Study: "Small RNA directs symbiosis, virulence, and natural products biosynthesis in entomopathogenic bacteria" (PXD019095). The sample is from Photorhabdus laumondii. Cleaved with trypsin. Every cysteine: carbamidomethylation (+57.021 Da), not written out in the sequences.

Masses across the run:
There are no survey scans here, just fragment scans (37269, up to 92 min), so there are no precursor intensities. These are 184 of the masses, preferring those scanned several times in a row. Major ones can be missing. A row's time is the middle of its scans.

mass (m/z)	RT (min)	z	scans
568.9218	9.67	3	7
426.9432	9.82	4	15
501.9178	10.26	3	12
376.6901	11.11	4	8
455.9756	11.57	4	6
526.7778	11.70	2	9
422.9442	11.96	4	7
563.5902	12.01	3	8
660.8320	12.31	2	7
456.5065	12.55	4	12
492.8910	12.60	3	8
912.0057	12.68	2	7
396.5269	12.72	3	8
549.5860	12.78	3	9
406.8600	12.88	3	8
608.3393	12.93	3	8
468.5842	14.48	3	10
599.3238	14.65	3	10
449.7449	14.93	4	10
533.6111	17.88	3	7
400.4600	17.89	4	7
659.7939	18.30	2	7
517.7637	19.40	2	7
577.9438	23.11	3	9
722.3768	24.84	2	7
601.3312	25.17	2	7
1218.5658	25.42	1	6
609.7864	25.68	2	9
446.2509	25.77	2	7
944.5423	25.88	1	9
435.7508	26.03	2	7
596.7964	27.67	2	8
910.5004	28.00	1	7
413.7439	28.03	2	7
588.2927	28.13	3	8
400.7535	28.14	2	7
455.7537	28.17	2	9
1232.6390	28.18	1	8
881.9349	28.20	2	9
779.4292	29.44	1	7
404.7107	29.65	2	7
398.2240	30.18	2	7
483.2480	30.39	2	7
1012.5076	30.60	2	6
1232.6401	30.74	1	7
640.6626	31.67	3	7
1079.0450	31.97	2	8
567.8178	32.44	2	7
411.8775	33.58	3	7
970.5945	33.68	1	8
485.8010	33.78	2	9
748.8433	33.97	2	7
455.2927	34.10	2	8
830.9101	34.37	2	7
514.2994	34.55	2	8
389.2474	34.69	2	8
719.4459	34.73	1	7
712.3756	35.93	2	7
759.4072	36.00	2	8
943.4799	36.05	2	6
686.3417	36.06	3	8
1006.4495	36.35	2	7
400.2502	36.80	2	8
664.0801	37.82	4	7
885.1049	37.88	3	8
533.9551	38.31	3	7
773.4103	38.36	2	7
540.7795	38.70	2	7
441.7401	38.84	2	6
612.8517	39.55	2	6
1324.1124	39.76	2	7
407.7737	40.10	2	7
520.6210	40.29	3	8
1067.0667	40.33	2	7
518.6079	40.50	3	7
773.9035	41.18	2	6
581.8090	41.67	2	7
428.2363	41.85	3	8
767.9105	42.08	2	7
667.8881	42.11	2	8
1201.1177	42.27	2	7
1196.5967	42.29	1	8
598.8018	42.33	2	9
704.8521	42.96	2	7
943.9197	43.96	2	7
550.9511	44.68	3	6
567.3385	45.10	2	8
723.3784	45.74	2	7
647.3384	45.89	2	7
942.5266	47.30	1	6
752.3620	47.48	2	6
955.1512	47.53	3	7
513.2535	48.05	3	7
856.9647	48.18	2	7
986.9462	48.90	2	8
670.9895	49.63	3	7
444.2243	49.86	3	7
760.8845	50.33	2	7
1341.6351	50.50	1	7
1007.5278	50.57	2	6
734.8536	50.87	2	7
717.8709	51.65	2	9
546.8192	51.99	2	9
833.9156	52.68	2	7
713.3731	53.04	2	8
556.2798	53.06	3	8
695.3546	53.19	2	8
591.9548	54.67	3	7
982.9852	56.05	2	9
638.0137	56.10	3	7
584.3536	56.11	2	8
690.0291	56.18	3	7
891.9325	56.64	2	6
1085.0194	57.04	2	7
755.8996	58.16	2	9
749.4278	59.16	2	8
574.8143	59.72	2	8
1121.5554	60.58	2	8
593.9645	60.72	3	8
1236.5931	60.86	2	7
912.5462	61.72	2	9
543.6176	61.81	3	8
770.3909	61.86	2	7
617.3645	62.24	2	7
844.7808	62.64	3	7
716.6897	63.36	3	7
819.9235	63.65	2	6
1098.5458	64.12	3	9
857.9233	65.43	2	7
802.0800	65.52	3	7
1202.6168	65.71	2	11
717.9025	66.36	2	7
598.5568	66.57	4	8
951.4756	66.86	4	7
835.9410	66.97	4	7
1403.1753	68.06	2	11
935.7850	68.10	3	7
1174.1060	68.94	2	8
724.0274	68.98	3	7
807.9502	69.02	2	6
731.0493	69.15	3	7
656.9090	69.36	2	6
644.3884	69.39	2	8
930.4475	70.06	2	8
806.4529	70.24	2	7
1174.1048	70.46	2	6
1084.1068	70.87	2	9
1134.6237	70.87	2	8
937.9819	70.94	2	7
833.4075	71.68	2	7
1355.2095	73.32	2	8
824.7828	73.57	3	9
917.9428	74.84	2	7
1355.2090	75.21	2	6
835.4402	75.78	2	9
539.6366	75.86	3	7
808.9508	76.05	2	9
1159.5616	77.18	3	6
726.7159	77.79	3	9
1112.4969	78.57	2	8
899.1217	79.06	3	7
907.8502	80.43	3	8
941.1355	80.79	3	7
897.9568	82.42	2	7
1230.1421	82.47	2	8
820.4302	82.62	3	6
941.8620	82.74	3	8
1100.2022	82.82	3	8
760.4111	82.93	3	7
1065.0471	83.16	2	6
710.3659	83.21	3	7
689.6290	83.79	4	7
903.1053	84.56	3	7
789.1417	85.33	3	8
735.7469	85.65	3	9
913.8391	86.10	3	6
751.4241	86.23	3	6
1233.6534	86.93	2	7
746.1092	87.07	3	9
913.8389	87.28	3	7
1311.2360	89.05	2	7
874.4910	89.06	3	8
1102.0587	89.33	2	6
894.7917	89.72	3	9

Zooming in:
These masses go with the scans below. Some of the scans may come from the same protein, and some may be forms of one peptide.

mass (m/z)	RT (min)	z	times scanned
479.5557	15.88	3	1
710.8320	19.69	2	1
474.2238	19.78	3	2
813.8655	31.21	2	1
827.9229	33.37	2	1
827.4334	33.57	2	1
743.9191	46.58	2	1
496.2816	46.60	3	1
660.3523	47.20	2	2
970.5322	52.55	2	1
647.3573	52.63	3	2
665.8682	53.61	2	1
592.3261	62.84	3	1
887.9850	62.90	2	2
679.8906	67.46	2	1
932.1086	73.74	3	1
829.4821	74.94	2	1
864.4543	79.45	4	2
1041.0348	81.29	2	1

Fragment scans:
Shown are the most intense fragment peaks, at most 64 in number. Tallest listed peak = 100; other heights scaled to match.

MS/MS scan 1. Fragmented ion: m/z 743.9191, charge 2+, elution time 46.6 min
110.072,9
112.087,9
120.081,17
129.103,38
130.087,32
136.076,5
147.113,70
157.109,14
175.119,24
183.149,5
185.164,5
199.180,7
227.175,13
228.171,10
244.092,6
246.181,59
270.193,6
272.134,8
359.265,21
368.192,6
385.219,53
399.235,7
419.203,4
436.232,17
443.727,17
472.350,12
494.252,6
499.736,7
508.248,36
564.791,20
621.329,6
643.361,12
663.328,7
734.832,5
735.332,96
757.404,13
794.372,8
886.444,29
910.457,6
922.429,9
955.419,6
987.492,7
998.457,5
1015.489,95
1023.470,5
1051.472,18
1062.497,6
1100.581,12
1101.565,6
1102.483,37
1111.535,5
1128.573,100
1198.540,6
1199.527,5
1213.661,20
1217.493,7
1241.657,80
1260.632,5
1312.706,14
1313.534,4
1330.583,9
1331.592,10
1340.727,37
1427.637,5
Match: RLEMLNEELLVK
Match confidence: 99%
Not ruled out: n/a
Marked peaks:
110.072,9 ?
112.087,9 immonium R-NH3
120.081,17 ?
129.103,38 y1-H2O
130.087,32 y1-NH3
136.076,5 ?
147.113,70 y1
157.109,14 ?
175.119,24 ?
183.149,5 ?
185.164,5 ?
199.180,7 int. LL-CO
227.175,13 int. LL
228.171,10 y2-H2O
244.092,6 int. NE
246.181,59 y2
270.193,6 b2
272.134,8 ?
359.265,21 y3
368.192,6 ?
385.219,53 ?
399.235,7 b3
419.203,4 ?
436.232,17 ?
443.727,17 b7^2
472.350,12 y4
494.252,6 ?
499.736,7 b8-NH3^2
508.248,36 b8^2
564.791,20 b9^2
621.329,6 b10^2
643.361,12 b5
663.328,7 ?
734.832,5 ?
735.332,96 ?
757.404,13 b6
794.372,8 ?
886.444,29 b7
910.457,6 ?
922.429,9 ?
955.419,6 ?
987.492,7 a8
998.457,5 b8-NH3
1015.489,95 b8
1023.470,5 ?
1051.472,18 ?
1062.497,6 ?
1100.581,12 a9
1101.565,6 ?
1102.483,37 ?
1111.535,5 ?
1128.573,100 b9
1198.540,6 ?
1199.527,5 ?
1213.661,20 a10
1217.493,7 ?
1241.657,80 b10
1260.632,5 ?
1312.706,14 ?
1313.534,4 ?
1330.583,9 ?
1331.592,10 ?
1340.727,37 b11
1427.637,5 ?
Probably co-isolated: RLDFMMQEFNR (2+, m/z 743.85): y1 175.12, b3 385.22, y3 436.23, b5 663.33, b6 794.37, b7 922.43, y7 955.42, b8 1051.47, y8 1102.48, b9 1198.54, y9 1217.49, y10 1330.58

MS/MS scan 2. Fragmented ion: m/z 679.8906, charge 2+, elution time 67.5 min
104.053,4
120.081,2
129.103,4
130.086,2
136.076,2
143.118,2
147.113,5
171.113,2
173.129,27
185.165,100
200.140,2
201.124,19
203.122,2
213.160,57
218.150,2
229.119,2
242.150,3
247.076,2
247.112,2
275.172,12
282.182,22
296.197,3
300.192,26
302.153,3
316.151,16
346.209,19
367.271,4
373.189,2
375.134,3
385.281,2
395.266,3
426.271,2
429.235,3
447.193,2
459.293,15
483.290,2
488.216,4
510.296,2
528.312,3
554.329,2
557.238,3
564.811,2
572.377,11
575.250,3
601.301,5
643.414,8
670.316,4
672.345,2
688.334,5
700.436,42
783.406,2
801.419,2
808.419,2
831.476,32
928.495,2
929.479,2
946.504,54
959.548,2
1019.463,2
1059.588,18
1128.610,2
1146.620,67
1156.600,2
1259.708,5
Match: VLSLDMGALLAGAK
Match confidence: 99%
Not ruled out: n/a
Marked peaks:
104.053,4 immonium M
120.081,2 ?
129.103,4 y1-H2O
130.086,2 y1-NH3
136.076,2 ?
143.118,2 ?
147.113,5 y1
171.113,2 ?
173.129,27 ?
185.165,100 a2
200.140,2 y2-H2O
201.124,19 y2-NH3
203.122,2 ?
213.160,57 b2
218.150,2 y2
229.119,2 int. LD
242.150,3 int. GAL
247.076,2 int. DM
247.112,2 ?
275.172,12 y3
282.182,22 b3-H2O
296.197,3 ?
300.192,26 b3
302.153,3 ?
316.151,16 int. SLD
346.209,19 y4
367.271,4 ?
373.189,2 int. MGAL
375.134,3 int. DMGA
385.281,2 ?
395.266,3 b4-H2O
426.271,2 ?
429.235,3 int. LSLD
447.193,2 int. SLDM
459.293,15 y5
483.290,2 ?
488.216,4 ?
510.296,2 b5-H2O
528.312,3 ?
554.329,2 ?
557.238,3 ?
564.811,2 y12-H2O^2
572.377,11 y6
575.250,3 ?
601.301,5 ?
643.414,8 y7
670.316,4 ?
672.345,2 ?
688.334,5 ?
700.436,42 y8
783.406,2 ?
801.419,2 ?
808.419,2 ?
831.476,32 y9
928.495,2 y10-H2O
929.479,2 y10-NH3
946.504,54 y10
959.548,2 ?
1019.463,2 ?
1059.588,18 y11
1128.610,2 y12-H2O
1146.620,67 y12
1156.600,2 ?
1259.708,5 y13

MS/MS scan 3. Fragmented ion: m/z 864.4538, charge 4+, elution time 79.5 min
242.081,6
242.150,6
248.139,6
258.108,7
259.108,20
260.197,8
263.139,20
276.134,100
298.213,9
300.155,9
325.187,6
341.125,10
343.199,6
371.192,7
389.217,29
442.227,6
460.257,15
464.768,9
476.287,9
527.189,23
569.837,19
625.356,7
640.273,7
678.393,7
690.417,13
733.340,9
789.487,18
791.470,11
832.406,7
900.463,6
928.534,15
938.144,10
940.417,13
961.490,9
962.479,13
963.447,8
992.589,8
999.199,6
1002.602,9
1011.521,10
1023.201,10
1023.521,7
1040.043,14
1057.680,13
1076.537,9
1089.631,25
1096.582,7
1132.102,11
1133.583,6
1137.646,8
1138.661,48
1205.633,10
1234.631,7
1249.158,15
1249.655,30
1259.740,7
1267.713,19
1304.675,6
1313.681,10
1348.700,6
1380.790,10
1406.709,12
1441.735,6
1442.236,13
Match: FQLALADAQSFALGHDNQFIEPIHLMSSLLK
Match confidence: 99%
Not ruled out: n/a
Marked peaks:
242.081,6 ?
242.150,6 int. QL
248.139,6 a2
258.108,7 int. ADA
259.108,20 b2-NH3
260.197,8 y2
263.139,20 ?
276.134,100 b2
298.213,9 int. LAL
300.155,9 int. LAD
325.187,6 ?
341.125,10 ?
343.199,6 ?
371.192,7 int. ALAD
389.217,29 b3
442.227,6 ?
460.257,15 b4
464.768,9 y8^2
476.287,9 ?
527.189,23 ?
569.837,19 y10^2
625.356,7 y11-H2O^2
640.273,7 ?
678.393,7 y6
690.417,13 ?
733.340,9 ?
789.487,18 ?
791.470,11 y7
832.406,7 ?
900.463,6 ?
928.534,15 y8
938.144,10 ?
940.417,13 ?
961.490,9 y26^3
962.479,13 ?
963.447,8 ?
992.589,8 ?
999.199,6 ?
1002.602,9 ?
1011.521,10 y17^2
1023.201,10 ?
1023.521,7 ?
1040.043,14 y18^2
1057.680,13 ?
1076.537,9 ?
1089.631,25 ?
1096.582,7 y19^2
1132.102,11 y20^2
1133.583,6 ?
1137.646,8 ?
1138.661,48 y10
1205.633,10 y21^2
1234.631,7 ?
1249.158,15 y22^2
1249.655,30 y22^2 13C
1259.740,7 ?
1267.713,19 y11
1304.675,6 y23-NH3^2
1313.681,10 ?
1348.700,6 y24^2
1380.790,10 y12
1406.709,12 ?
1441.735,6 y26^2
1442.236,13 y26^2 13C

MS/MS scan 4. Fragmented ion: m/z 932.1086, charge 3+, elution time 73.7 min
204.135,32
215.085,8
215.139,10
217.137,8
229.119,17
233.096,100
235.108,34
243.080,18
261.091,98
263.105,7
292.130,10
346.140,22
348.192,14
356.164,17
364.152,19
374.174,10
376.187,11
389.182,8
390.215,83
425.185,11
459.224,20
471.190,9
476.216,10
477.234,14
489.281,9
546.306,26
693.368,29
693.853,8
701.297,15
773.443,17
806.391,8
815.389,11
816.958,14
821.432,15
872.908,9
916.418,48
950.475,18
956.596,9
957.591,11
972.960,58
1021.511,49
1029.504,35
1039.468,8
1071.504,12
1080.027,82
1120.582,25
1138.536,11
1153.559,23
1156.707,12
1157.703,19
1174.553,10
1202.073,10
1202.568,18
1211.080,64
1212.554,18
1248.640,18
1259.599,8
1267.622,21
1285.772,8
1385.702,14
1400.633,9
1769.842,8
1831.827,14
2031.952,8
Match: no confident match

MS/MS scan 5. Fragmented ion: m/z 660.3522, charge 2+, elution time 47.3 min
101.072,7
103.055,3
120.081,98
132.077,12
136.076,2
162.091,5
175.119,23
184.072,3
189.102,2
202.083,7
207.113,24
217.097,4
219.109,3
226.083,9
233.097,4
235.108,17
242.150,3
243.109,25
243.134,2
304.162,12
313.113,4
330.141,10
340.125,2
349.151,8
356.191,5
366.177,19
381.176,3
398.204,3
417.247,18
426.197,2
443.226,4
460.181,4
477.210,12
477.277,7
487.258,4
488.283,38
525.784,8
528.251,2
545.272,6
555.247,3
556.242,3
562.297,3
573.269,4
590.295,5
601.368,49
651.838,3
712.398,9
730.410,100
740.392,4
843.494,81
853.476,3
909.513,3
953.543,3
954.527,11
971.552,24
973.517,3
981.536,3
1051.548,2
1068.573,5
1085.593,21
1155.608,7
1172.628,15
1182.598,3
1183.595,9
Match: FSNQLELALER
Match confidence: 99%
Not ruled out: n/a
Marked peaks:
101.072,7 immonium Q
103.055,3 ?
120.081,98 immonium F
132.077,12 ?
136.076,2 ?
162.091,5 ?
175.119,23 y1
184.072,3 int. SN-H2O
189.102,2 ?
202.083,7 int. SN
207.113,24 a2
217.097,4 b2-H2O
219.109,3 ?
226.083,9 ?
233.097,4 ?
235.108,17 b2
242.150,3 int. QL
243.109,25 int. NQ
243.134,2 int. LE
304.162,12 y2
313.113,4 ?
330.141,10 int. SNQ
340.125,2 ?
349.151,8 b3
356.191,5 int. NQL
366.177,19 ?
381.176,3 ?
398.204,3 ?
417.247,18 y3
426.197,2 ?
443.226,4 int. SNQL
460.181,4 b4-NH3
477.210,12 b4
477.277,7 y8-H2O^2
487.258,4 ?
488.283,38 y4
525.784,8 ?
528.251,2 ?
545.272,6 ?
555.247,3 ?
556.242,3 ?
562.297,3 a5
573.269,4 b5-NH3
590.295,5 b5
601.368,49 y5
651.838,3 p-NH3^2
712.398,9 y6-H2O
730.410,100 y6
740.392,4 ?
843.494,81 y7
853.476,3 ?
909.513,3 ?
953.543,3 y8-H2O
954.527,11 y8-NH3
971.552,24 y8
973.517,3 ?
981.536,3 ?
1051.548,2 ?
1068.573,5 y9-NH3
1085.593,21 y9
1155.608,7 y10-NH3
1172.628,15 y10
1182.598,3 ?
1183.595,9 ?

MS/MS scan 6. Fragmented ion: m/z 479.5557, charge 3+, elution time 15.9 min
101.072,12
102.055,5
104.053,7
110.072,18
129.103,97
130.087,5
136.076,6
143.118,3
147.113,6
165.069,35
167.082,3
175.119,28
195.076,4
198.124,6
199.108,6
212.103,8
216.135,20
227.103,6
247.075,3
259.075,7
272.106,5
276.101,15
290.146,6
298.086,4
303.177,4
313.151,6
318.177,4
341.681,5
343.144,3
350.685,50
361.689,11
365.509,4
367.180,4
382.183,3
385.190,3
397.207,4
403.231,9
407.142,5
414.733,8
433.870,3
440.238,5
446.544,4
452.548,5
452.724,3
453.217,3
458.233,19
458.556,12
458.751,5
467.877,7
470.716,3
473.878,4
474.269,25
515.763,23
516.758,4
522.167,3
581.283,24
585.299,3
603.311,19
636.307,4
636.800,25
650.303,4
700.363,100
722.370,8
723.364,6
Match: M[+15.9949]QMDSKPEALDR
Match confidence: 99%
Not ruled out: n/a
Marked peaks:
101.072,12 immonium Q
102.055,5 immonium E
104.053,7 immonium M
110.072,18 ?
129.103,97 ?
130.087,5 ?
136.076,6 ?
143.118,3 ?
147.113,6 ?
165.069,35 ?
167.082,3 ?
175.119,28 y1
195.076,4 ?
198.124,6 int. SK-H2O
199.108,6 int. PE-CO
212.103,8 b2-CH4SO
216.135,20 int. SK
227.103,6 int. PE
247.075,3 int. MD
259.075,7 b2-NH3
272.106,5 ?
276.101,15 b2
290.146,6 y2
298.086,4 ?
303.177,4 ?
313.151,6 ?
318.177,4 ?
341.681,5 y6-H2O^2
343.144,3 b3-CH4SO
350.685,50 y6^2
361.689,11 ?
365.509,4 ?
367.180,4 ?
382.183,3 ?
385.190,3 ?
397.207,4 ?
403.231,9 y3
407.142,5 b3
414.733,8 y7^2
433.870,3 ?
440.238,5 ?
446.544,4 ?
452.548,5 ?
452.724,3 ?
453.217,3 ?
458.233,19 ?
458.556,12 ?
458.751,5 ?
467.877,7 ?
470.716,3 ?
473.878,4 p-NH3^3
474.269,25 y4
515.763,23 y9^2
516.758,4 ?
522.167,3 b4
581.283,24 y10^2
585.299,3 y5-H2O
603.311,19 y5
636.307,4 y11-H2O^2
636.800,25 y11-NH3^2
650.303,4 ?
700.363,100 y6
722.370,8 ?
723.364,6 ?

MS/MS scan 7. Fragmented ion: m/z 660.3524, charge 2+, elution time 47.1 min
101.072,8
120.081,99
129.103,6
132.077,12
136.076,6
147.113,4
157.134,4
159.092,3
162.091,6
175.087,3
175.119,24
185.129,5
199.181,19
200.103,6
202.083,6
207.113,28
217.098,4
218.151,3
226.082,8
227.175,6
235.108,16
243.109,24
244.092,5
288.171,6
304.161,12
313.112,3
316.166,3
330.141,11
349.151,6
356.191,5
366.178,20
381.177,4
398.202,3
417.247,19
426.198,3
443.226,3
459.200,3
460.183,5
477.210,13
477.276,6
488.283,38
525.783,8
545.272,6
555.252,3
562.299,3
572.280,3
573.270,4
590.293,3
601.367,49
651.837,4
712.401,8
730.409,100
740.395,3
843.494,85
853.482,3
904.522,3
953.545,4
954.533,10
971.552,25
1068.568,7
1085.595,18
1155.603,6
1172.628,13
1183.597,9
The same precursor as scan 5 and at about the same time. The peaks in common include that scan's y3, y4, y5, y6, y7, y8, y9 and y10.
Match: FSNQLELALER
Match confidence: 99%
Not ruled out: n/a
Marked peaks:
101.072,8 immonium Q
120.081,99 immonium F
129.103,6 ?
132.077,12 ?
136.076,6 ?
147.113,4 ?
157.134,4 int. LA-CO
159.092,3 ?
162.091,6 ?
175.087,3 ?
175.119,24 y1
185.129,5 int. LA
199.181,19 ?
200.103,6 ?
202.083,6 int. SN
207.113,28 a2
217.098,4 b2-H2O
218.151,3 ?
226.082,8 ?
227.175,6 ?
235.108,16 b2
243.109,24 int. NQ
244.092,5 ?
288.171,6 ?
304.161,12 y2
313.112,3 ?
316.166,3 ?
330.141,11 int. SNQ
349.151,6 b3
356.191,5 int. NQL
366.178,20 ?
381.177,4 ?
398.202,3 ?
417.247,19 y3
426.198,3 ?
443.226,3 int. SNQL
459.200,3 b4-H2O
460.183,5 b4-NH3
477.210,13 b4
477.276,6 y8-H2O^2
488.283,38 y4
525.783,8 ?
545.272,6 ?
555.252,3 ?
562.299,3 a5
572.280,3 b5-H2O
573.270,4 b5-NH3
590.293,3 b5
601.367,49 y5
651.837,4 p-NH3^2
712.401,8 y6-H2O
730.409,100 y6
740.395,3 ?
843.494,85 y7
853.482,3 ?
904.522,3 ?
953.545,4 y8-H2O
954.533,10 y8-NH3
971.552,25 y8
1068.568,7 y9-NH3
1085.595,18 y9
1155.603,6 y10-NH3
1172.628,13 y10
1183.597,9 ?

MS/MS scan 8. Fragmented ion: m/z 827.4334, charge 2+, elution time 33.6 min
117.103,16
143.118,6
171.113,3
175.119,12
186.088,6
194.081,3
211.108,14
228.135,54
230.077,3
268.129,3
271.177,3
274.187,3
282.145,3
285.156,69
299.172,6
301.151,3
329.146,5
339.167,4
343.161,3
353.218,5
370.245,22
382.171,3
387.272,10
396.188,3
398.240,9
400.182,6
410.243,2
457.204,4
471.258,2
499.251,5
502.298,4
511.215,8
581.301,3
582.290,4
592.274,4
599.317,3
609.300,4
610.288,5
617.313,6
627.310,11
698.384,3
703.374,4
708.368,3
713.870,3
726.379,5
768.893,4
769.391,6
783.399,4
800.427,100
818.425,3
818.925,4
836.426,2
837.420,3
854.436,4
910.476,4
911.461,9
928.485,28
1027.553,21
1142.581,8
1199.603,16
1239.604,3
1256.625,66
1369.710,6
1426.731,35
Match: VQGIGGDVQPSNDLVR
Match confidence: 99%
Not ruled out: n/a
Marked peaks:
117.103,16 ?
143.118,6 int. GI-CO
171.113,3 int. GI
175.119,12 y1
186.088,6 int. QG
194.081,3 ?
211.108,14 b2-NH3
228.135,54 b2
230.077,3 int. ND
268.129,3 b3-NH3
271.177,3 ?
274.187,3 y2
282.145,3 ?
285.156,69 b3
299.172,6 int. QGI
301.151,3 ?
329.146,5 int. GGDV
339.167,4 ?
343.161,3 int. DVQ
353.218,5 ?
370.245,22 y3-NH3
382.171,3 ?
387.272,10 y3
396.188,3 ?
398.240,9 b4
400.182,6 int. GDVQ
410.243,2 ?
457.204,4 ?
471.258,2 ?
499.251,5 ?
502.298,4 y4
511.215,8 ?
581.301,3 ?
582.290,4 ?
592.274,4 ?
599.317,3 y5-NH3
609.300,4 b7-H2O
610.288,5 b7-NH3
617.313,6 ?
627.310,11 b7
698.384,3 a8
703.374,4 y6
708.368,3 b8-H2O
713.870,3 y14^2
726.379,5 b8
768.893,4 y15-H2O^2
769.391,6 y15-NH3^2
783.399,4 y7-NH3
800.427,100 y7
818.425,3 p-H2O^2
818.925,4 p-NH3^2
836.426,2 b9-H2O
837.420,3 ?
854.436,4 b9
910.476,4 y8-H2O
911.461,9 y8-NH3
928.485,28 y8
1027.553,21 y9
1142.581,8 y10
1199.603,16 y11
1239.604,3 y12-NH3
1256.625,66 y12
1369.710,6 y13
1426.731,35 y14

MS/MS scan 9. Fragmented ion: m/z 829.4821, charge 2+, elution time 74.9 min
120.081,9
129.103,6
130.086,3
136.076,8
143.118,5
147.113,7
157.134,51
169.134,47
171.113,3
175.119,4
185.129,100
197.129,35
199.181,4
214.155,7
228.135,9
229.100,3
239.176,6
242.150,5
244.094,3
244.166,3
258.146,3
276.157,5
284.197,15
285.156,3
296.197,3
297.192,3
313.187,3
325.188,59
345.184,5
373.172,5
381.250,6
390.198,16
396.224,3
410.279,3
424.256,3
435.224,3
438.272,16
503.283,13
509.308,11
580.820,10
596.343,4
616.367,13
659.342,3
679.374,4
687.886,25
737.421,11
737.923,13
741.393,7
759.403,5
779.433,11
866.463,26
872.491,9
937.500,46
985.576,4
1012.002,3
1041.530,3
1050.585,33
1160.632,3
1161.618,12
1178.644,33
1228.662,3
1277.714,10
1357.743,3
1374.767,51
Match: unknown

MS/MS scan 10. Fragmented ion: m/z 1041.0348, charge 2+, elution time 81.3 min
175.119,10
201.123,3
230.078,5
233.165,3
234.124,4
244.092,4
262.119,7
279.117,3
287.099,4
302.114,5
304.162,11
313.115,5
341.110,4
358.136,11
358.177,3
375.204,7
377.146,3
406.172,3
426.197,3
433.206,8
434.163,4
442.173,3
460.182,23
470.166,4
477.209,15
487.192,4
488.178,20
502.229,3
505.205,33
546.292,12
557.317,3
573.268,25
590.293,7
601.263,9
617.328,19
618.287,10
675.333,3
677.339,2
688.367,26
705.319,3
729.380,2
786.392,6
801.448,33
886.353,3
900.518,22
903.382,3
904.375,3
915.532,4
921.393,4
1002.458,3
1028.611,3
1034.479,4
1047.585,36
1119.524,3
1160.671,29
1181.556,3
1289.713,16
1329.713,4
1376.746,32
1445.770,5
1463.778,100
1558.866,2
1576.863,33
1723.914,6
Match: AGDNFISSELFVLAALEER
Match confidence: 99%
Not ruled out: n/a
Marked peaks:
175.119,10 y1
201.123,3 int. IS
230.078,5 int. DN
233.165,3 ?
234.124,4 int. NF-CO
244.092,4 b3
262.119,7 int. NF
279.117,3 ?
287.099,4 int. GDN
302.114,5 ?
304.162,11 y2
313.115,5 ?
341.110,4 b4-NH3
358.136,11 b4
358.177,3 ?
375.204,7 int. NFI
377.146,3 int. DNF
406.172,3 ?
426.197,3 ?
433.206,8 y3
434.163,4 int. GDNF
442.173,3 ?
460.182,23 ?
470.166,4 ?
477.209,15 a5
487.192,4 b5-H2O
488.178,20 b5-NH3
502.229,3 ?
505.205,33 b5
546.292,12 y4
557.317,3 ?
573.268,25 ?
590.293,7 a6
601.263,9 b6-NH3
617.328,19 y5
618.287,10 b6
675.333,3 ?
677.339,2 ?
688.367,26 y6
705.319,3 b7
729.380,2 ?
786.392,6 ?
801.448,33 y7
886.353,3 ?
900.518,22 y8
903.382,3 b9-H2O
904.375,3 b9-NH3
915.532,4 ?
921.393,4 b9
1002.458,3 ?
1028.611,3 ?
1034.479,4 b10
1047.585,36 y9
1119.524,3 ?
1160.671,29 y10
1181.556,3 b11
1289.713,16 y11
1329.713,4 ?
1376.746,32 y12
1445.770,5 y13-H2O
1463.778,100 y13
1558.866,2 y14-H2O
1576.863,33 y14
1723.914,6 ?

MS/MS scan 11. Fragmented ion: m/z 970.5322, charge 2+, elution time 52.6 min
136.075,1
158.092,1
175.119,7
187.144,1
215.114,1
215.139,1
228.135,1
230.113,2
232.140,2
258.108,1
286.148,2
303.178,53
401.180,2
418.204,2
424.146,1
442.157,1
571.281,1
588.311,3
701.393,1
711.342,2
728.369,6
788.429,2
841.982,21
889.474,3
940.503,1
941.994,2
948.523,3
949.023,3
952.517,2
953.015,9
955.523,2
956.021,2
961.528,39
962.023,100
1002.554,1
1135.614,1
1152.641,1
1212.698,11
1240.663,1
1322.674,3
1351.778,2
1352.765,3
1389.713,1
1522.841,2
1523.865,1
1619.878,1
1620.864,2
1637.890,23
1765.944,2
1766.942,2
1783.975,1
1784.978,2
Match: QEGGSIRPLLTSIGIDAGR
Match confidence: 99%
Not ruled out: n/a
Marked peaks:
136.075,1 ?
158.092,1 y1-NH3
175.119,7 y1
187.144,1 int. LT-CO
215.114,1 y2-NH3
215.139,1 int. LT
228.135,1 ?
230.113,2 a2
232.140,2 y2
258.108,1 b2
286.148,2 y3-NH3
303.178,53 y3
401.180,2 y4-NH3
418.204,2 y4
424.146,1 ?
442.157,1 b5-NH3
571.281,1 y6-NH3
588.311,3 y6
701.393,1 y7
711.342,2 b7-NH3
728.369,6 b7
788.429,2 y8
841.982,21 y17^2
889.474,3 y9
940.503,1 ?
941.994,2 ?
948.523,3 ?
949.023,3 ?
952.517,2 ?
953.015,9 ?
955.523,2 ?
956.021,2 ?
961.528,39 p-H2O^2
962.023,100 p-NH3^2
1002.554,1 y10
1135.614,1 b11-NH3
1152.641,1 b11
1212.698,11 y12
1240.663,1 ?
1322.674,3 ?
1351.778,2 y13-NH3
1352.765,3 b13
1389.713,1 ?
1522.841,2 ?
1523.865,1 ?
1619.878,1 b16-H2O
1620.864,2 b16-NH3
1637.890,23 b16
1765.944,2 b18
1766.942,2 b18 13C
1783.975,1 ?
1784.978,2 ?

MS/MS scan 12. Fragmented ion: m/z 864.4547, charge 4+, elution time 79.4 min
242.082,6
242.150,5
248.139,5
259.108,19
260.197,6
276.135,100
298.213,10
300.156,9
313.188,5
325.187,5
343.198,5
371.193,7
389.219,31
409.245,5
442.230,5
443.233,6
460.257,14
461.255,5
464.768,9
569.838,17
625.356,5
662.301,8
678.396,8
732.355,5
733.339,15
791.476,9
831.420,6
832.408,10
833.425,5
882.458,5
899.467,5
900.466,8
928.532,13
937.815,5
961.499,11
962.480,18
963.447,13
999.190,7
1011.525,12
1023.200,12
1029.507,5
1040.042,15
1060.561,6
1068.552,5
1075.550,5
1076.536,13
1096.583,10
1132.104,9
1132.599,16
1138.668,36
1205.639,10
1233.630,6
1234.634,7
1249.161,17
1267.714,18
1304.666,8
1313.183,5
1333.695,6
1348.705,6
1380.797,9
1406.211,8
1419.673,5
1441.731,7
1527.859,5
Same precursor as scan 3 and at about the same time. The peaks in common include scan 3's y18^2, y19^2, y20^2, y21^2, y22^2, y24^2, y26^2 and y26^3.
Match: FQLALADAQSFALGHDNQFIEPIHLMSSLLK
Match confidence: 99%
Not ruled out: n/a
Marked peaks:
242.082,6 ?
242.150,5 int. QL
248.139,5 a2
259.108,19 b2-NH3
260.197,6 y2
276.135,100 b2
298.213,10 int. LAL
300.156,9 int. LAD
313.188,5 int. QLA
325.187,5 ?
343.198,5 ?
371.193,7 int. ALAD
389.219,31 b3
409.245,5 ?
442.230,5 ?
443.233,6 b4-NH3
460.257,14 b4
461.255,5 b4 13C
464.768,9 y8^2
569.838,17 y10^2
625.356,5 y11-H2O^2
662.301,8 ?
678.396,8 y6
732.355,5 ?
733.339,15 ?
791.476,9 y7
831.420,6 ?
832.408,10 ?
833.425,5 ?
882.458,5 ?
899.467,5 y24^3
900.466,8 ?
928.532,13 y8
937.815,5 y25^3
961.499,11 y26^3
962.480,18 ?
963.447,13 ?
999.190,7 ?
1011.525,12 y17^2
1023.200,12 ?
1029.507,5 b19-NH3^2
1040.042,15 y18^2
1060.561,6 y29^3
1068.552,5 ?
1075.550,5 ?
1076.536,13 ?
1096.583,10 y19^2
1132.104,9 y20^2
1132.599,16 y20^2 13C
1138.668,36 y10
1205.639,10 y21^2
1233.630,6 ?
1234.634,7 ?
1249.161,17 y22^2
1267.714,18 y11
1304.666,8 y23-NH3^2
1313.183,5 y23^2
1333.695,6 ?
1348.705,6 y24^2
1380.797,9 y12
1406.211,8 y25^2
1419.673,5 ?
1441.731,7 y26^2
1527.859,5 y13

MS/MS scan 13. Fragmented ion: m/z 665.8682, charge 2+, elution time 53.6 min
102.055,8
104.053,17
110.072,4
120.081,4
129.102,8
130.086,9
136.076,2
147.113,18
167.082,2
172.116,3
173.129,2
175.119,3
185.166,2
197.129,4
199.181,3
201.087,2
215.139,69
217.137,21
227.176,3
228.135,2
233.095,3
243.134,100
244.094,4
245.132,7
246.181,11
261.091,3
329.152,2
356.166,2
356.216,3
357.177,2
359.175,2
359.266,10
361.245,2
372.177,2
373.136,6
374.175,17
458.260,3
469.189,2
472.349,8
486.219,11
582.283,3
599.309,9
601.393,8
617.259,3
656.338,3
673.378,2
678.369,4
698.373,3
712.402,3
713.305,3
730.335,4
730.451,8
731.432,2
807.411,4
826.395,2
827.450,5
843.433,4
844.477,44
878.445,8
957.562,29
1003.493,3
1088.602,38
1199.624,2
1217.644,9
Relative to scan 1, the neutral mass is about 156.10 Da lighter. Recurring here: that scan's y1, y2, y3 and y4. Moved by the same mass: that scan's b3 to 243.13 (b2 here).
Match: LEMLNEELLVK
Match confidence: 99%
Not ruled out: n/a
Marked peaks:
102.055,8 immonium E
104.053,17 immonium M
110.072,4 ?
120.081,4 ?
129.102,8 y1-H2O
130.086,9 y1-NH3
136.076,2 ?
147.113,18 y1
167.082,2 ?
172.116,3 ?
173.129,2 ?
175.119,3 ?
185.166,2 ?
197.129,4 ?
199.181,3 int. LL-CO
201.087,2 ?
215.139,69 a2
217.137,21 int. ML-CO
227.176,3 int. LL
228.135,2 int. LN
233.095,3 int. EM-CO
243.134,100 b2
244.094,4 int. NE
245.132,7 int. ML
246.181,11 y2
261.091,3 int. EM
329.152,2 ?
356.166,2 b3-H2O
356.216,3 int. ELL
357.177,2 int. LNE
359.175,2 int. MLN
359.266,10 y3
361.245,2 ?
372.177,2 int. EEL
373.136,6 int. NEE
374.175,17 b3
458.260,3 ?
469.189,2 ?
472.349,8 y4
486.219,11 int. LNEE
582.283,3 ?
599.309,9 ?
601.393,8 y5
617.259,3 ?
656.338,3 ?
673.378,2 ?
678.369,4 ?
698.373,3 ?
712.402,3 ?
713.305,3 ?
730.335,4 ?
730.451,8 ?
731.432,2 ?
807.411,4 ?
826.395,2 ?
827.450,5 y7-NH3
843.433,4 ?
844.477,44 y7
878.445,8 ?
957.562,29 y8
1003.493,3 ?
1088.602,38 y9
1199.624,2 y10-H2O
1217.644,9 y10
Probably co-isolated: MNKTELVDAIAESTELTK (3+, m/z 665.01): y3 361.25, y6 678.37, y7 807.41, y8 878.45

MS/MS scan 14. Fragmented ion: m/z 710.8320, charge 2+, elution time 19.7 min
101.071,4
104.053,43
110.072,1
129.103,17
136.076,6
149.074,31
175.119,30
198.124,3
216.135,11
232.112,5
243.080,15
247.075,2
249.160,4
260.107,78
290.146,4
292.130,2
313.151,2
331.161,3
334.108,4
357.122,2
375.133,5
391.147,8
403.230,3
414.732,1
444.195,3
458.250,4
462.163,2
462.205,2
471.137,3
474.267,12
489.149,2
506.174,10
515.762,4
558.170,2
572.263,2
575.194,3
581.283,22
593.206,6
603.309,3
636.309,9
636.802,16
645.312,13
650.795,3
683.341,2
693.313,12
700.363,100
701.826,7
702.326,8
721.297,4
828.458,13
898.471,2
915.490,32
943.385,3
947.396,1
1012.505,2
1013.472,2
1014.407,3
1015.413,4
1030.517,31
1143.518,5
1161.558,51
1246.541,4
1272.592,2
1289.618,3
Relative to scan 6, this peptide measures about 16.00 Da lighter. Recurring here: scan 6's y2, y3, y4, y5, y6, y7^2, y9^2 and y10^2. Shifted by that mass: that scan's b2 to 260.11, b3 to 391.15, b4 to 506.17.
Match: MQMDSKPEALDR
Match confidence: 99%
Not ruled out: n/a
Marked peaks:
101.071,4 immonium Q
104.053,43 immonium M
110.072,1 ?
129.103,17 ?
136.076,6 ?
149.074,31 ?
175.119,30 y1
198.124,3 int. SK-H2O
216.135,11 int. SK
232.112,5 a2
243.080,15 b2-NH3
247.075,2 int. MD
249.160,4 ?
260.107,78 b2
290.146,4 y2
292.130,2 ?
313.151,2 int. DSK-H2O
331.161,3 int. DSK
334.108,4 int. MDS
357.122,2 ?
375.133,5 int. QMD
391.147,8 b3
403.230,3 y3
414.732,1 y7^2
444.195,3 ?
458.250,4 y8^2
462.163,2 int. QMDS
462.205,2 int. MDSK
471.137,3 ?
474.267,12 y4
489.149,2 b4-NH3
506.174,10 b4
515.762,4 y9^2
558.170,2 ?
572.263,2 ?
575.194,3 b5-H2O
581.283,22 y10^2
593.206,6 b5
603.309,3 y5
636.309,9 y11-H2O^2
636.802,16 y11-NH3^2
645.312,13 y11^2
650.795,3 ?
683.341,2 y6-NH3
693.313,12 a6
700.363,100 y6
701.826,7 p-H2O^2
702.326,8 p-H2O^2 13C
721.297,4 b6
828.458,13 y7
898.471,2 y8-NH3
915.490,32 y8
943.385,3 ?
947.396,1 b8
1012.505,2 y9-H2O
1013.472,2 ?
1014.407,3 ?
1015.413,4 ?
1030.517,31 y9
1143.518,5 ?
1161.558,51 y10
1246.541,4 b11
1272.592,2 y11-NH3
1289.618,3 y11

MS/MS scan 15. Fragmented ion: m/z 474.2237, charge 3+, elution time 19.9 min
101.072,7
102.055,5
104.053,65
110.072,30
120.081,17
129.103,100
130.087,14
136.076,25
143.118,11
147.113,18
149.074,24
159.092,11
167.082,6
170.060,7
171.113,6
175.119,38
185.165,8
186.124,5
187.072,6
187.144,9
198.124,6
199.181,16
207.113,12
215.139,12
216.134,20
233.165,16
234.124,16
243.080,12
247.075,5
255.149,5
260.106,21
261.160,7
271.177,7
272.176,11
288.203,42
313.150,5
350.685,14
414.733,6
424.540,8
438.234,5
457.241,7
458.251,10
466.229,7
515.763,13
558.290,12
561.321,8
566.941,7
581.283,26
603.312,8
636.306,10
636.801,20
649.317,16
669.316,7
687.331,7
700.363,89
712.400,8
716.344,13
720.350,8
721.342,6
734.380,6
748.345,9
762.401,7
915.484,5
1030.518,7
The same neutral mass as scan 14, in a different charge state and at about the same time. Recurring here: scan 14's y5, y6, y7^2, y8, y8^2, y9, y9^2 and y10^2.
Match: MQMDSKPEALDR
Match confidence: 95%
Not ruled out: n/a
Marked peaks:
101.072,7 immonium Q
102.055,5 immonium E
104.053,65 immonium M
110.072,30 ?
120.081,17 ?
129.103,100 ?
130.087,14 ?
136.076,25 ?
143.118,11 ?
147.113,18 ?
149.074,24 ?
159.092,11 ?
167.082,6 ?
170.060,7 ?
171.113,6 ?
175.119,38 y1
185.165,8 ?
186.124,5 ?
187.072,6 ?
187.144,9 ?
198.124,6 ?
199.181,16 ?
207.113,12 ?
215.139,12 ?
216.134,20 ?
233.165,16 ?
234.124,16 ?
243.080,12 b2-NH3
247.075,5 ?
255.149,5 ?
260.106,21 b2
261.160,7 ?
271.177,7 ?
272.176,11 ?
288.203,42 ?
313.150,5 ?
350.685,14 y6^2
414.733,6 y7^2
424.540,8 ?
438.234,5 ?
457.241,7 y4-NH3
458.251,10 y8^2
466.229,7 ?
515.763,13 y9^2
558.290,12 ?
561.321,8 ?
566.941,7 ?
581.283,26 y10^2
603.312,8 y5
636.306,10 y11-H2O^2
636.801,20 y11-NH3^2
649.317,16 ?
669.316,7 ?
687.331,7 ?
700.363,89 y6
712.400,8 ?
716.344,13 ?
720.350,8 ?
721.342,6 ?
734.380,6 ?
748.345,9 ?
762.401,7 ?
915.484,5 y8
1030.518,7 y9

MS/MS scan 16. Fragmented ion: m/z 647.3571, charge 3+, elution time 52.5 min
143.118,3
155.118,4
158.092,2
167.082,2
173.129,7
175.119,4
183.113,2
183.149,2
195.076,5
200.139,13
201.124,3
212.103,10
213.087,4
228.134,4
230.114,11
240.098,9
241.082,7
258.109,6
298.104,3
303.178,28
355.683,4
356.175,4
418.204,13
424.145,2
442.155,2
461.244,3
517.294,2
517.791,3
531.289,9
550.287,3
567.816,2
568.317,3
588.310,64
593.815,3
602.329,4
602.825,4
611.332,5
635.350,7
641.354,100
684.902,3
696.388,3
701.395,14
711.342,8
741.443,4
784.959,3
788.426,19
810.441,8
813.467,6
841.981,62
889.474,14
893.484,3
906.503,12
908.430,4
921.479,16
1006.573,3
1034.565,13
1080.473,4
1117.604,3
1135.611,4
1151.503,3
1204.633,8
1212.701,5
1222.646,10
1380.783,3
Same neutral mass as scan 11, at another charge and at about the same time. Shared peaks include scan 11's y3, y4, y6, y7, y8, y9, y12 and y17^2.
Match: QEGGSIRPLLTSIGIDAGR
Match confidence: 99%
Not ruled out: n/a
Marked peaks:
143.118,3 ?
155.118,4 ?
158.092,2 y1-NH3
167.082,2 ?
173.129,7 int. SI-CO
175.119,4 y1
183.113,2 int. SI-H2O
183.149,2 ?
195.076,5 ?
200.139,13 ?
201.124,3 int. SI
212.103,10 ?
213.087,4 ?
228.134,4 ?
230.114,11 a2
240.098,9 b2-H2O
241.082,7 b2-NH3
258.109,6 b2
298.104,3 b3-NH3
303.178,28 y3
355.683,4 b7-H2O^2
356.175,4 b7-NH3^2
418.204,13 y4
424.145,2 ?
442.155,2 b5-NH3
461.244,3 b9-NH3^2
517.294,2 b10-H2O^2
517.791,3 b10-NH3^2
531.289,9 y5
550.287,3 ?
567.816,2 b11-H2O^2
568.317,3 b11-H2O^2 13C
588.310,64 y6
593.815,3 ?
602.329,4 ?
602.825,4 ?
611.332,5 b12-H2O^2
635.350,7 ?
641.354,100 p-H2O^3
684.902,3 y13^2
696.388,3 b14-H2O^2
701.395,14 y7
711.342,8 b7-NH3
741.443,4 y14^2
784.959,3 y15^2
788.426,19 y8
810.441,8 b16-H2O^2
813.467,6 y16^2
841.981,62 y17^2
889.474,14 y9
893.484,3 ?
906.503,12 y18^2
908.430,4 ?
921.479,16 b9-NH3
1006.573,3 ?
1034.565,13 b10-NH3
1080.473,4 ?
1117.604,3 ?
1135.611,4 b11-NH3
1151.503,3 ?
1204.633,8 ?
1212.701,5 y12
1222.646,10 b12-NH3
1380.783,3 ?

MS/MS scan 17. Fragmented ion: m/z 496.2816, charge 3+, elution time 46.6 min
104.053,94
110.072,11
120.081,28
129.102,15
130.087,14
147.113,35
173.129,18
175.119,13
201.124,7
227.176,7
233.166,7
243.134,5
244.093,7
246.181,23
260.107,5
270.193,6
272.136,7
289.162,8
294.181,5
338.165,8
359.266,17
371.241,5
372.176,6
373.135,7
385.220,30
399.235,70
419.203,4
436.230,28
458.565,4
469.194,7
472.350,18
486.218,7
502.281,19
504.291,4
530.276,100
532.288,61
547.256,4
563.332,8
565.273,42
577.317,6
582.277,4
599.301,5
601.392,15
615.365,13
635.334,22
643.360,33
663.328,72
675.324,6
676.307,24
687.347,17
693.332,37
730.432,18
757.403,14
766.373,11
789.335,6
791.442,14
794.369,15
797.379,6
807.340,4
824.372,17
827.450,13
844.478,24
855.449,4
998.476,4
The same neutral mass as scan 1, at another charge and at about the same time. The peaks in common include that scan's b2, b3, b5, b6, y1, y2, y3 and y4.
Match: RLEMLNEELLVK
Match confidence: 99%
Not ruled out: n/a
Marked peaks:
104.053,94 immonium M
110.072,11 ?
120.081,28 ?
129.102,15 y1-H2O
130.087,14 y1-NH3
147.113,35 y1
173.129,18 ?
175.119,13 ?
201.124,7 ?
227.176,7 int. LL
233.166,7 ?
243.134,5 int. LE
244.093,7 int. NE
246.181,23 y2
260.107,5 ?
270.193,6 b2
272.136,7 ?
289.162,8 ?
294.181,5 ?
338.165,8 ?
359.266,17 y3
371.241,5 a3
372.176,6 int. EEL
373.135,7 int. NEE
385.220,30 ?
399.235,70 b3
419.203,4 ?
436.230,28 ?
458.565,4 ?
469.194,7 ?
472.350,18 y4
486.218,7 int. LNEE
502.281,19 a4
504.291,4 ?
530.276,100 b4
532.288,61 ?
547.256,4 ?
563.332,8 ?
565.273,42 ?
577.317,6 ?
582.277,4 ?
599.301,5 ?
601.392,15 y5
615.365,13 a5
635.334,22 ?
643.360,33 b5
663.328,72 ?
675.324,6 ?
676.307,24 ?
687.347,17 ?
693.332,37 ?
730.432,18 y6
757.403,14 b6
766.373,11 ?
789.335,6 ?
791.442,14 ?
794.369,15 ?
797.379,6 ?
807.340,4 ?
824.372,17 ?
827.450,13 y7-NH3
844.478,24 y7
855.449,4 ?
998.476,4 ?
Probably co-isolated: RLDFMMQEFNR (3+, m/z 496.24): y1 175.12, y2 289.16, b3 385.22, y3 436.23, b4 532.29, y4 565.27, b5 663.33, y5 693.33, b6 794.37, y6 824.37

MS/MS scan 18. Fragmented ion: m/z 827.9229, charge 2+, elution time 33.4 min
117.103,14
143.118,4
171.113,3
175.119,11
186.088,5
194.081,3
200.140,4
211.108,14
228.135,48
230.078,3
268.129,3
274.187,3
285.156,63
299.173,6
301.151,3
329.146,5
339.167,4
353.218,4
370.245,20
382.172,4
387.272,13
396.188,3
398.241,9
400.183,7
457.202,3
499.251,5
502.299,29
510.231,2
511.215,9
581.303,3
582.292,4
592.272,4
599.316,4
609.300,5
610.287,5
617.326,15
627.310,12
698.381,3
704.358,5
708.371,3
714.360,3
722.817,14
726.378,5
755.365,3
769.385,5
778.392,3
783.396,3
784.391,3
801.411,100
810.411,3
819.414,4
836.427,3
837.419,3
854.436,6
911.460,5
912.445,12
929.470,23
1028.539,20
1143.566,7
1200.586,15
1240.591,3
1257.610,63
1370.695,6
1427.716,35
Relative to scan 8, the neutral mass is about 0.98 Da heavier. Recurring here: that scan's b4, b7, b8, b9, y1, y2, y3 and y4. Moved by the same mass: that scan's y6 to 704.36, y7 to 801.41, y8 to 929.47, y9 to 1028.54, y10 to 1143.57.
Match: VQGIGGDVQPSN[+0.9840]DLVR
Match confidence: 98%
Not ruled out: n/a
Marked peaks:
117.103,14 ?
143.118,4 int. GI-CO
171.113,3 int. GI
175.119,11 y1
186.088,5 int. QG
194.081,3 ?
200.140,4 a2
211.108,14 b2-NH3
228.135,48 b2
230.078,3 int. GGD
268.129,3 b3-NH3
274.187,3 y2
285.156,63 b3
299.173,6 int. QGI
301.151,3 ?
329.146,5 int. GGDV
339.167,4 ?
353.218,4 ?
370.245,20 y3-NH3
382.172,4 ?
387.272,13 y3
396.188,3 ?
398.241,9 b4
400.183,7 int. GDVQ
457.202,3 ?
499.251,5 ?
502.299,29 y4
510.231,2 ?
511.215,9 ?
581.303,3 ?
582.292,4 ?
592.272,4 ?
599.316,4 y5-H2O
609.300,5 b7-H2O
610.287,5 b7-NH3
617.326,15 y5
627.310,12 b7
698.381,3 a8
704.358,5 y6
708.371,3 b8-H2O
714.360,3 y14^2
722.817,14 ?
726.378,5 b8
755.365,3 ?
769.385,5 y15-H2O^2
778.392,3 y15^2
783.396,3 y7-H2O
784.391,3 y7-NH3
801.411,100 y7
810.411,3 ?
819.414,4 p-NH3^2
836.427,3 b9-H2O
837.419,3 b9-NH3
854.436,6 b9
911.460,5 y8-H2O
912.445,12 y8-NH3
929.470,23 y8
1028.539,20 y9
1143.566,7 y10
1200.586,15 y11
1240.591,3 y12-NH3
1257.610,63 y12
1370.695,6 y13
1427.716,35 y14

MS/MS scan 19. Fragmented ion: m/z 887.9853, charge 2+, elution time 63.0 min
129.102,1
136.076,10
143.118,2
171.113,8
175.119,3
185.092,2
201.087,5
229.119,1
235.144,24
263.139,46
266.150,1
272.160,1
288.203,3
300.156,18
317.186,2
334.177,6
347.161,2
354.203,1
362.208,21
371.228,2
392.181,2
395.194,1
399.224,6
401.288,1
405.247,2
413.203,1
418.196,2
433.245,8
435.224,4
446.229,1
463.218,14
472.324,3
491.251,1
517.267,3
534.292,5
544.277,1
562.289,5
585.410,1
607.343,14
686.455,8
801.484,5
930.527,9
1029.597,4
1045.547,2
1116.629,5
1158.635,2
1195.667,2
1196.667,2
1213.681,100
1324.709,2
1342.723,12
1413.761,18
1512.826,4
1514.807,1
Match: VYVAEPSVEDTIAILR
Match confidence: 99%
Not ruled out: n/a
Marked peaks:
129.102,1 ?
136.076,10 immonium Y
143.118,2 int. VA-CO
171.113,8 int. VA
175.119,3 y1
185.092,2 int. PS
201.087,5 int. AE
229.119,1 int. VE
235.144,24 a2
263.139,46 b2
266.150,1 ?
272.160,1 ?
288.203,3 y2
300.156,18 int. VAE
317.186,2 ?
334.177,6 int. YVA
347.161,2 ?
354.203,1 ?
362.208,21 b3
371.228,2 ?
392.181,2 ?
395.194,1 ?
399.224,6 ?
401.288,1 y3
405.247,2 a4
413.203,1 int. EPSV
418.196,2 ?
433.245,8 b4
435.224,4 ?
446.229,1 ?
463.218,14 int. YVAE
472.324,3 y4
491.251,1 ?
517.267,3 ?
534.292,5 a5
544.277,1 b5-H2O
562.289,5 b5
585.410,1 y5
607.343,14 y11^2
686.455,8 y6
801.484,5 y7
930.527,9 y8
1029.597,4 y9
1045.547,2 ?
1116.629,5 y10
1158.635,2 ?
1195.667,2 y11-H2O
1196.667,2 y11-H2O 13C
1213.681,100 y11
1324.709,2 y12-H2O
1342.723,12 y12
1413.761,18 y13
1512.826,4 y14
1514.807,1 ?

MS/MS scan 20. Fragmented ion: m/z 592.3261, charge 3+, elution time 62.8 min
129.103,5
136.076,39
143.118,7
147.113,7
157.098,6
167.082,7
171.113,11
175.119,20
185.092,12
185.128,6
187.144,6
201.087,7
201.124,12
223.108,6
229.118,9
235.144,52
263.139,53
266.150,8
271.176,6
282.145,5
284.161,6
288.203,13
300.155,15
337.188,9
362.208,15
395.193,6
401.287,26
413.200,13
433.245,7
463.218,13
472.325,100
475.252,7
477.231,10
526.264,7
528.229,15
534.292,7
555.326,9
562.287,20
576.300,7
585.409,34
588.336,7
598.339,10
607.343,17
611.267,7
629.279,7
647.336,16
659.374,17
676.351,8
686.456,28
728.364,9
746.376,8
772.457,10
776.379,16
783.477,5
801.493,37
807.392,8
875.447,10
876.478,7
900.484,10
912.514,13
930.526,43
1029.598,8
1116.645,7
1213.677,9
Same neutral mass as scan 19, at another charge and at about the same time. The peaks in common include that scan's y3, y4, y5, y6, y8, y9, y11 and y11^2.
Match: VYVAEPSVEDTIAILR
Match confidence: 99%
Not ruled out: n/a
Marked peaks:
129.103,5 ?
136.076,39 immonium Y
143.118,7 int. VA-CO
147.113,7 ?
157.098,6 int. PS-CO
167.082,7 int. PS-H2O
171.113,11 int. VA
175.119,20 y1
185.092,12 int. PS
185.128,6 int. IA
187.144,6 ?
201.087,7 int. AE
201.124,12 int. VE-CO
223.108,6 ?
229.118,9 int. VE
235.144,52 a2
263.139,53 b2
266.150,8 int. PSV-H2O
271.176,6 y2-NH3
282.145,5 int. VAE-H2O
284.161,6 int. PSV
288.203,13 y2
300.155,15 int. VAE
337.188,9 ?
362.208,15 b3
395.193,6 ?
401.287,26 y3
413.200,13 int. EPSV
433.245,7 b4
463.218,13 int. YVAE
472.325,100 y4
475.252,7 ?
477.231,10 ?
526.264,7 ?
528.229,15 int. PSVED
534.292,7 a5
555.326,9 ?
562.287,20 b5
576.300,7 ?
585.409,34 y5
588.336,7 ?
598.339,10 y11-H2O^2
607.343,17 y11^2
611.267,7 ?
629.279,7 int. PSVEDT
647.336,16 ?
659.374,17 ?
676.351,8 ?
686.456,28 y6
728.364,9 b7-H2O
746.376,8 b7
772.457,10 ?
776.379,16 ?
783.477,5 y7-H2O
801.493,37 ?
807.392,8 ?
875.447,10 ?
876.478,7 ?
900.484,10 ?
912.514,13 y8-H2O
930.526,43 y8
1029.598,8 y9
1116.645,7 ?
1213.677,9 y11

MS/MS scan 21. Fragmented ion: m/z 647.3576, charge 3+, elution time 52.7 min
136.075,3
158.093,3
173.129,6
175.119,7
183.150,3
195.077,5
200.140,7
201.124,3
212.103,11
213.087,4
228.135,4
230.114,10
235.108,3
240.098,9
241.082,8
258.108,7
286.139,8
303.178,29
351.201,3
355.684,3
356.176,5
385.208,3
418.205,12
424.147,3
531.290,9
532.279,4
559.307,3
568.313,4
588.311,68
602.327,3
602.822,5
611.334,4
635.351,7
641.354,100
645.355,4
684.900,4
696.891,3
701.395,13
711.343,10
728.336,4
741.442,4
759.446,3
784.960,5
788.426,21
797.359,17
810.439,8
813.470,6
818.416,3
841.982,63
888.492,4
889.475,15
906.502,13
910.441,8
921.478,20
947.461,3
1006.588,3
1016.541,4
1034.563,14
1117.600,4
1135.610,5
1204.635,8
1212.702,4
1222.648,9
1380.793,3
Same neutral mass as scan 11, in a different charge state and at about the same time. Recurring here: that scan's y3, y4, y6, y7, y8, y9, y12 and y17^2.
Match: QEGGSIRPLLTSIGIDAGR
Match confidence: 99%
Not ruled out: n/a
Marked peaks:
136.075,3 ?
158.093,3 y1-NH3
173.129,6 int. SI-CO
175.119,7 y1
183.150,3 ?
195.077,5 ?
200.140,7 ?
201.124,3 int. SI
212.103,11 ?
213.087,4 ?
228.135,4 ?
230.114,10 a2
235.108,3 ?
240.098,9 b2-H2O
241.082,8 b2-NH3
258.108,7 b2
286.139,8 int. GID
303.178,29 y3
351.201,3 y7^2
355.684,3 b7-H2O^2
356.176,5 b7-NH3^2
385.208,3 ?
418.205,12 y4
424.147,3 ?
531.290,9 y5
532.279,4 ?
559.307,3 ?
568.313,4 b11-NH3^2
588.311,68 y6
602.327,3 ?
602.822,5 ?
611.334,4 b12-H2O^2
635.351,7 ?
641.354,100 p-H2O^3
645.355,4 ?
684.900,4 y13^2
696.891,3 ?
701.395,13 y7
711.343,10 b7-NH3
728.336,4 ?
741.442,4 y14^2
759.446,3 ?
784.960,5 y15^2
788.426,21 y8
797.359,17 ?
810.439,8 b16-H2O^2
813.470,6 y16^2
818.416,3 ?
841.982,63 y17^2
888.492,4 ?
889.475,15 y9
906.502,13 y18^2
910.441,8 ?
921.478,20 b9-NH3
947.461,3 ?
1006.588,3 ?
1016.541,4 ?
1034.563,14 b10-NH3
1117.600,4 ?
1135.610,5 b11-NH3
1204.635,8 ?
1212.702,4 y12
1222.648,9 b12-NH3
1380.793,3 ?

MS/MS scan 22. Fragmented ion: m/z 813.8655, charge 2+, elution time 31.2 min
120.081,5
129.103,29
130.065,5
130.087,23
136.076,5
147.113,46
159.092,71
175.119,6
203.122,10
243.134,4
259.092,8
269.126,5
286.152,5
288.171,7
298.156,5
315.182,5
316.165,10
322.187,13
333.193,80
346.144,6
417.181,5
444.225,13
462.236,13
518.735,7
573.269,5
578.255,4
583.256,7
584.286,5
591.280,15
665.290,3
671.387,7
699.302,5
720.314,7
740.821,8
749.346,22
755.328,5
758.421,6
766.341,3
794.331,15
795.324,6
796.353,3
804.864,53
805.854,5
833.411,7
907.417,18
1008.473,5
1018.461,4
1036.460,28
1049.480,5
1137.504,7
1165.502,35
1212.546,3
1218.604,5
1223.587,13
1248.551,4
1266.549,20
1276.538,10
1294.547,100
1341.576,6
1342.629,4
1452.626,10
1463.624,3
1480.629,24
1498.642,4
Match: EREYSELEEEWK
Match confidence: 99%
Not ruled out: n/a
Marked peaks:
120.081,5 ?
129.103,29 y1-H2O
130.065,5 ?
130.087,23 y1-NH3
136.076,5 immonium Y
147.113,46 y1
159.092,71 immonium W
175.119,6 ?
203.122,10 ?
243.134,4 int. EL
259.092,8 int. EE
269.126,5 b2-NH3
286.152,5 b2
288.171,7 ?
298.156,5 ?
315.182,5 y2-H2O
316.165,10 y2-NH3
322.187,13 ?
333.193,80 y2
346.144,6 ?
417.181,5 ?
444.225,13 y3-H2O
462.236,13 y3
518.735,7 b8^2
573.269,5 y4-H2O
578.255,4 b4
583.256,7 b9^2
584.286,5 ?
591.280,15 y4
665.290,3 b5
671.387,7 ?
699.302,5 ?
720.314,7 y5
740.821,8 b11^2
749.346,22 y11^2
755.328,5 ?
758.421,6 ?
766.341,3 a6
794.331,15 b6
795.324,6 b6 13C
796.353,3 ?
804.864,53 p-H2O^2
805.854,5 ?
833.411,7 y6
907.417,18 b7
1008.473,5 a8
1018.461,4 ?
1036.460,28 b8
1049.480,5 y8
1137.504,7 a9
1165.502,35 b9
1212.546,3 y9
1218.604,5 ?
1223.587,13 ?
1248.551,4 ?
1266.549,20 a10
1276.538,10 b10-H2O
1294.547,100 b10
1341.576,6 y10
1342.629,4 ?
1452.626,10 a11
1463.624,3 ?
1480.629,24 b11
1498.642,4 ?

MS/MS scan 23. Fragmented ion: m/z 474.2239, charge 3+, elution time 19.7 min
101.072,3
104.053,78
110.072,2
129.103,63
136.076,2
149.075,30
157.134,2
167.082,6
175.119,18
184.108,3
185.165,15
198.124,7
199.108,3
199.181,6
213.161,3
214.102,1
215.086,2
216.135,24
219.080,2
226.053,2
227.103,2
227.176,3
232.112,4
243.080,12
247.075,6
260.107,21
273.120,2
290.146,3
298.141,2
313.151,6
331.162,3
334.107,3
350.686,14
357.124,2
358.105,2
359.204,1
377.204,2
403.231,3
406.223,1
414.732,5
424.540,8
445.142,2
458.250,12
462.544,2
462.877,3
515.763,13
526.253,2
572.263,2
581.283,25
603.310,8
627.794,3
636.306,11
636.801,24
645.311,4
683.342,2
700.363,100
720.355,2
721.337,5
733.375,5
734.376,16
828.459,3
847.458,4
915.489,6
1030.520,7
Same neutral mass as scan 14, in a different charge state and at about the same time. The peaks in common include scan 14's y7, y7^2, y8, y8^2, y9, y9^2, y10^2 and y11^2.
Match: MQMDSKPEALDR
Match confidence: 99%
Not ruled out: n/a
Marked peaks:
101.072,3 immonium Q
104.053,78 immonium M
110.072,2 ?
129.103,63 ?
136.076,2 ?
149.075,30 ?
157.134,2 ?
167.082,6 ?
175.119,18 y1
184.108,3 ?
185.165,15 ?
198.124,7 int. SK-H2O
199.108,3 int. PE-CO
199.181,6 ?
213.161,3 ?
214.102,1 ?
215.086,2 ?
216.135,24 int. SK
219.080,2 int. MD-CO
226.053,2 ?
227.103,2 int. PE
227.176,3 ?
232.112,4 a2
243.080,12 b2-NH3
247.075,6 int. MD
260.107,21 b2
273.120,2 y2-NH3
290.146,3 y2
298.141,2 int. PEA
313.151,6 int. DSK-H2O
331.162,3 int. DSK
334.107,3 int. MDS
350.686,14 y6^2
357.124,2 ?
358.105,2 ?
359.204,1 ?
377.204,2 ?
403.231,3 y3
406.223,1 y7-NH3^2
414.732,5 y7^2
424.540,8 ?
445.142,2 ?
458.250,12 y8^2
462.544,2 ?
462.877,3 ?
515.763,13 y9^2
526.253,2 int. PEALD
572.263,2 ?
581.283,25 y10^2
603.310,8 y5
627.794,3 ?
636.306,11 y11-H2O^2
636.801,24 y11-NH3^2
645.311,4 y11^2
683.342,2 y6-NH3
700.363,100 y6
720.355,2 ?
721.337,5 ?
733.375,5 ?
734.376,16 ?
828.459,3 y7
847.458,4 ?
915.489,6 y8
1030.520,7 y9

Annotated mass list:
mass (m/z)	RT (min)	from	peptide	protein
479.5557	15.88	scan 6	M[+15.9949]QMDSKPEALDR	clpB
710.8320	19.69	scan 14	MQMDSKPEALDR	clpB
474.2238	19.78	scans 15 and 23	MQMDSKPEALDR	clpB
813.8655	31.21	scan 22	EREYSELEEEWK	clpB
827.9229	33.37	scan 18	VQGIGGDVQPSN[+0.9840]DLVR	clpB
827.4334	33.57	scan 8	VQGIGGDVQPSNDLVR	clpB
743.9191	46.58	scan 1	RLEMLNEELLVK	clpB
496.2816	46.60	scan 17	RLEMLNEELLVK	clpB
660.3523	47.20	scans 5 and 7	FSNQLELALER	clpB
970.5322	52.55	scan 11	QEGGSIRPLLTSIGIDAGR	clpB
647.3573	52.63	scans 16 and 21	QEGGSIRPLLTSIGIDAGR	clpB
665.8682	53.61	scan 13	LEMLNEELLVK	clpB
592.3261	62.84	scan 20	VYVAEPSVEDTIAILR	clpB
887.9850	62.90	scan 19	VYVAEPSVEDTIAILR	clpB
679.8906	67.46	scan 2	VLSLDMGALLAGAK	clpB
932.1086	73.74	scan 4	no label	-
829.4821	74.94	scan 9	no label	-
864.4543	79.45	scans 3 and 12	FQLALADAQSFALGHDNQFIEPIHLMSSLLK	clpB
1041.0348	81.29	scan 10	AGDNFISSELFVLAALEER	clpB

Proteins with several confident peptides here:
- Scans 1, 2, 3, 5, 6, 7, 8, 10, 11, 12, 13, 14, 15, 16, 17, 18, 19, 20, 21, 22 and 23: 11 peptides of Chaperone protein ClpB (clpB, Q7N788). These scans cover residues 10-70, 74-89, 101-119, 237-250, 336-351, 403-414 and 440-463 of its 857 residues.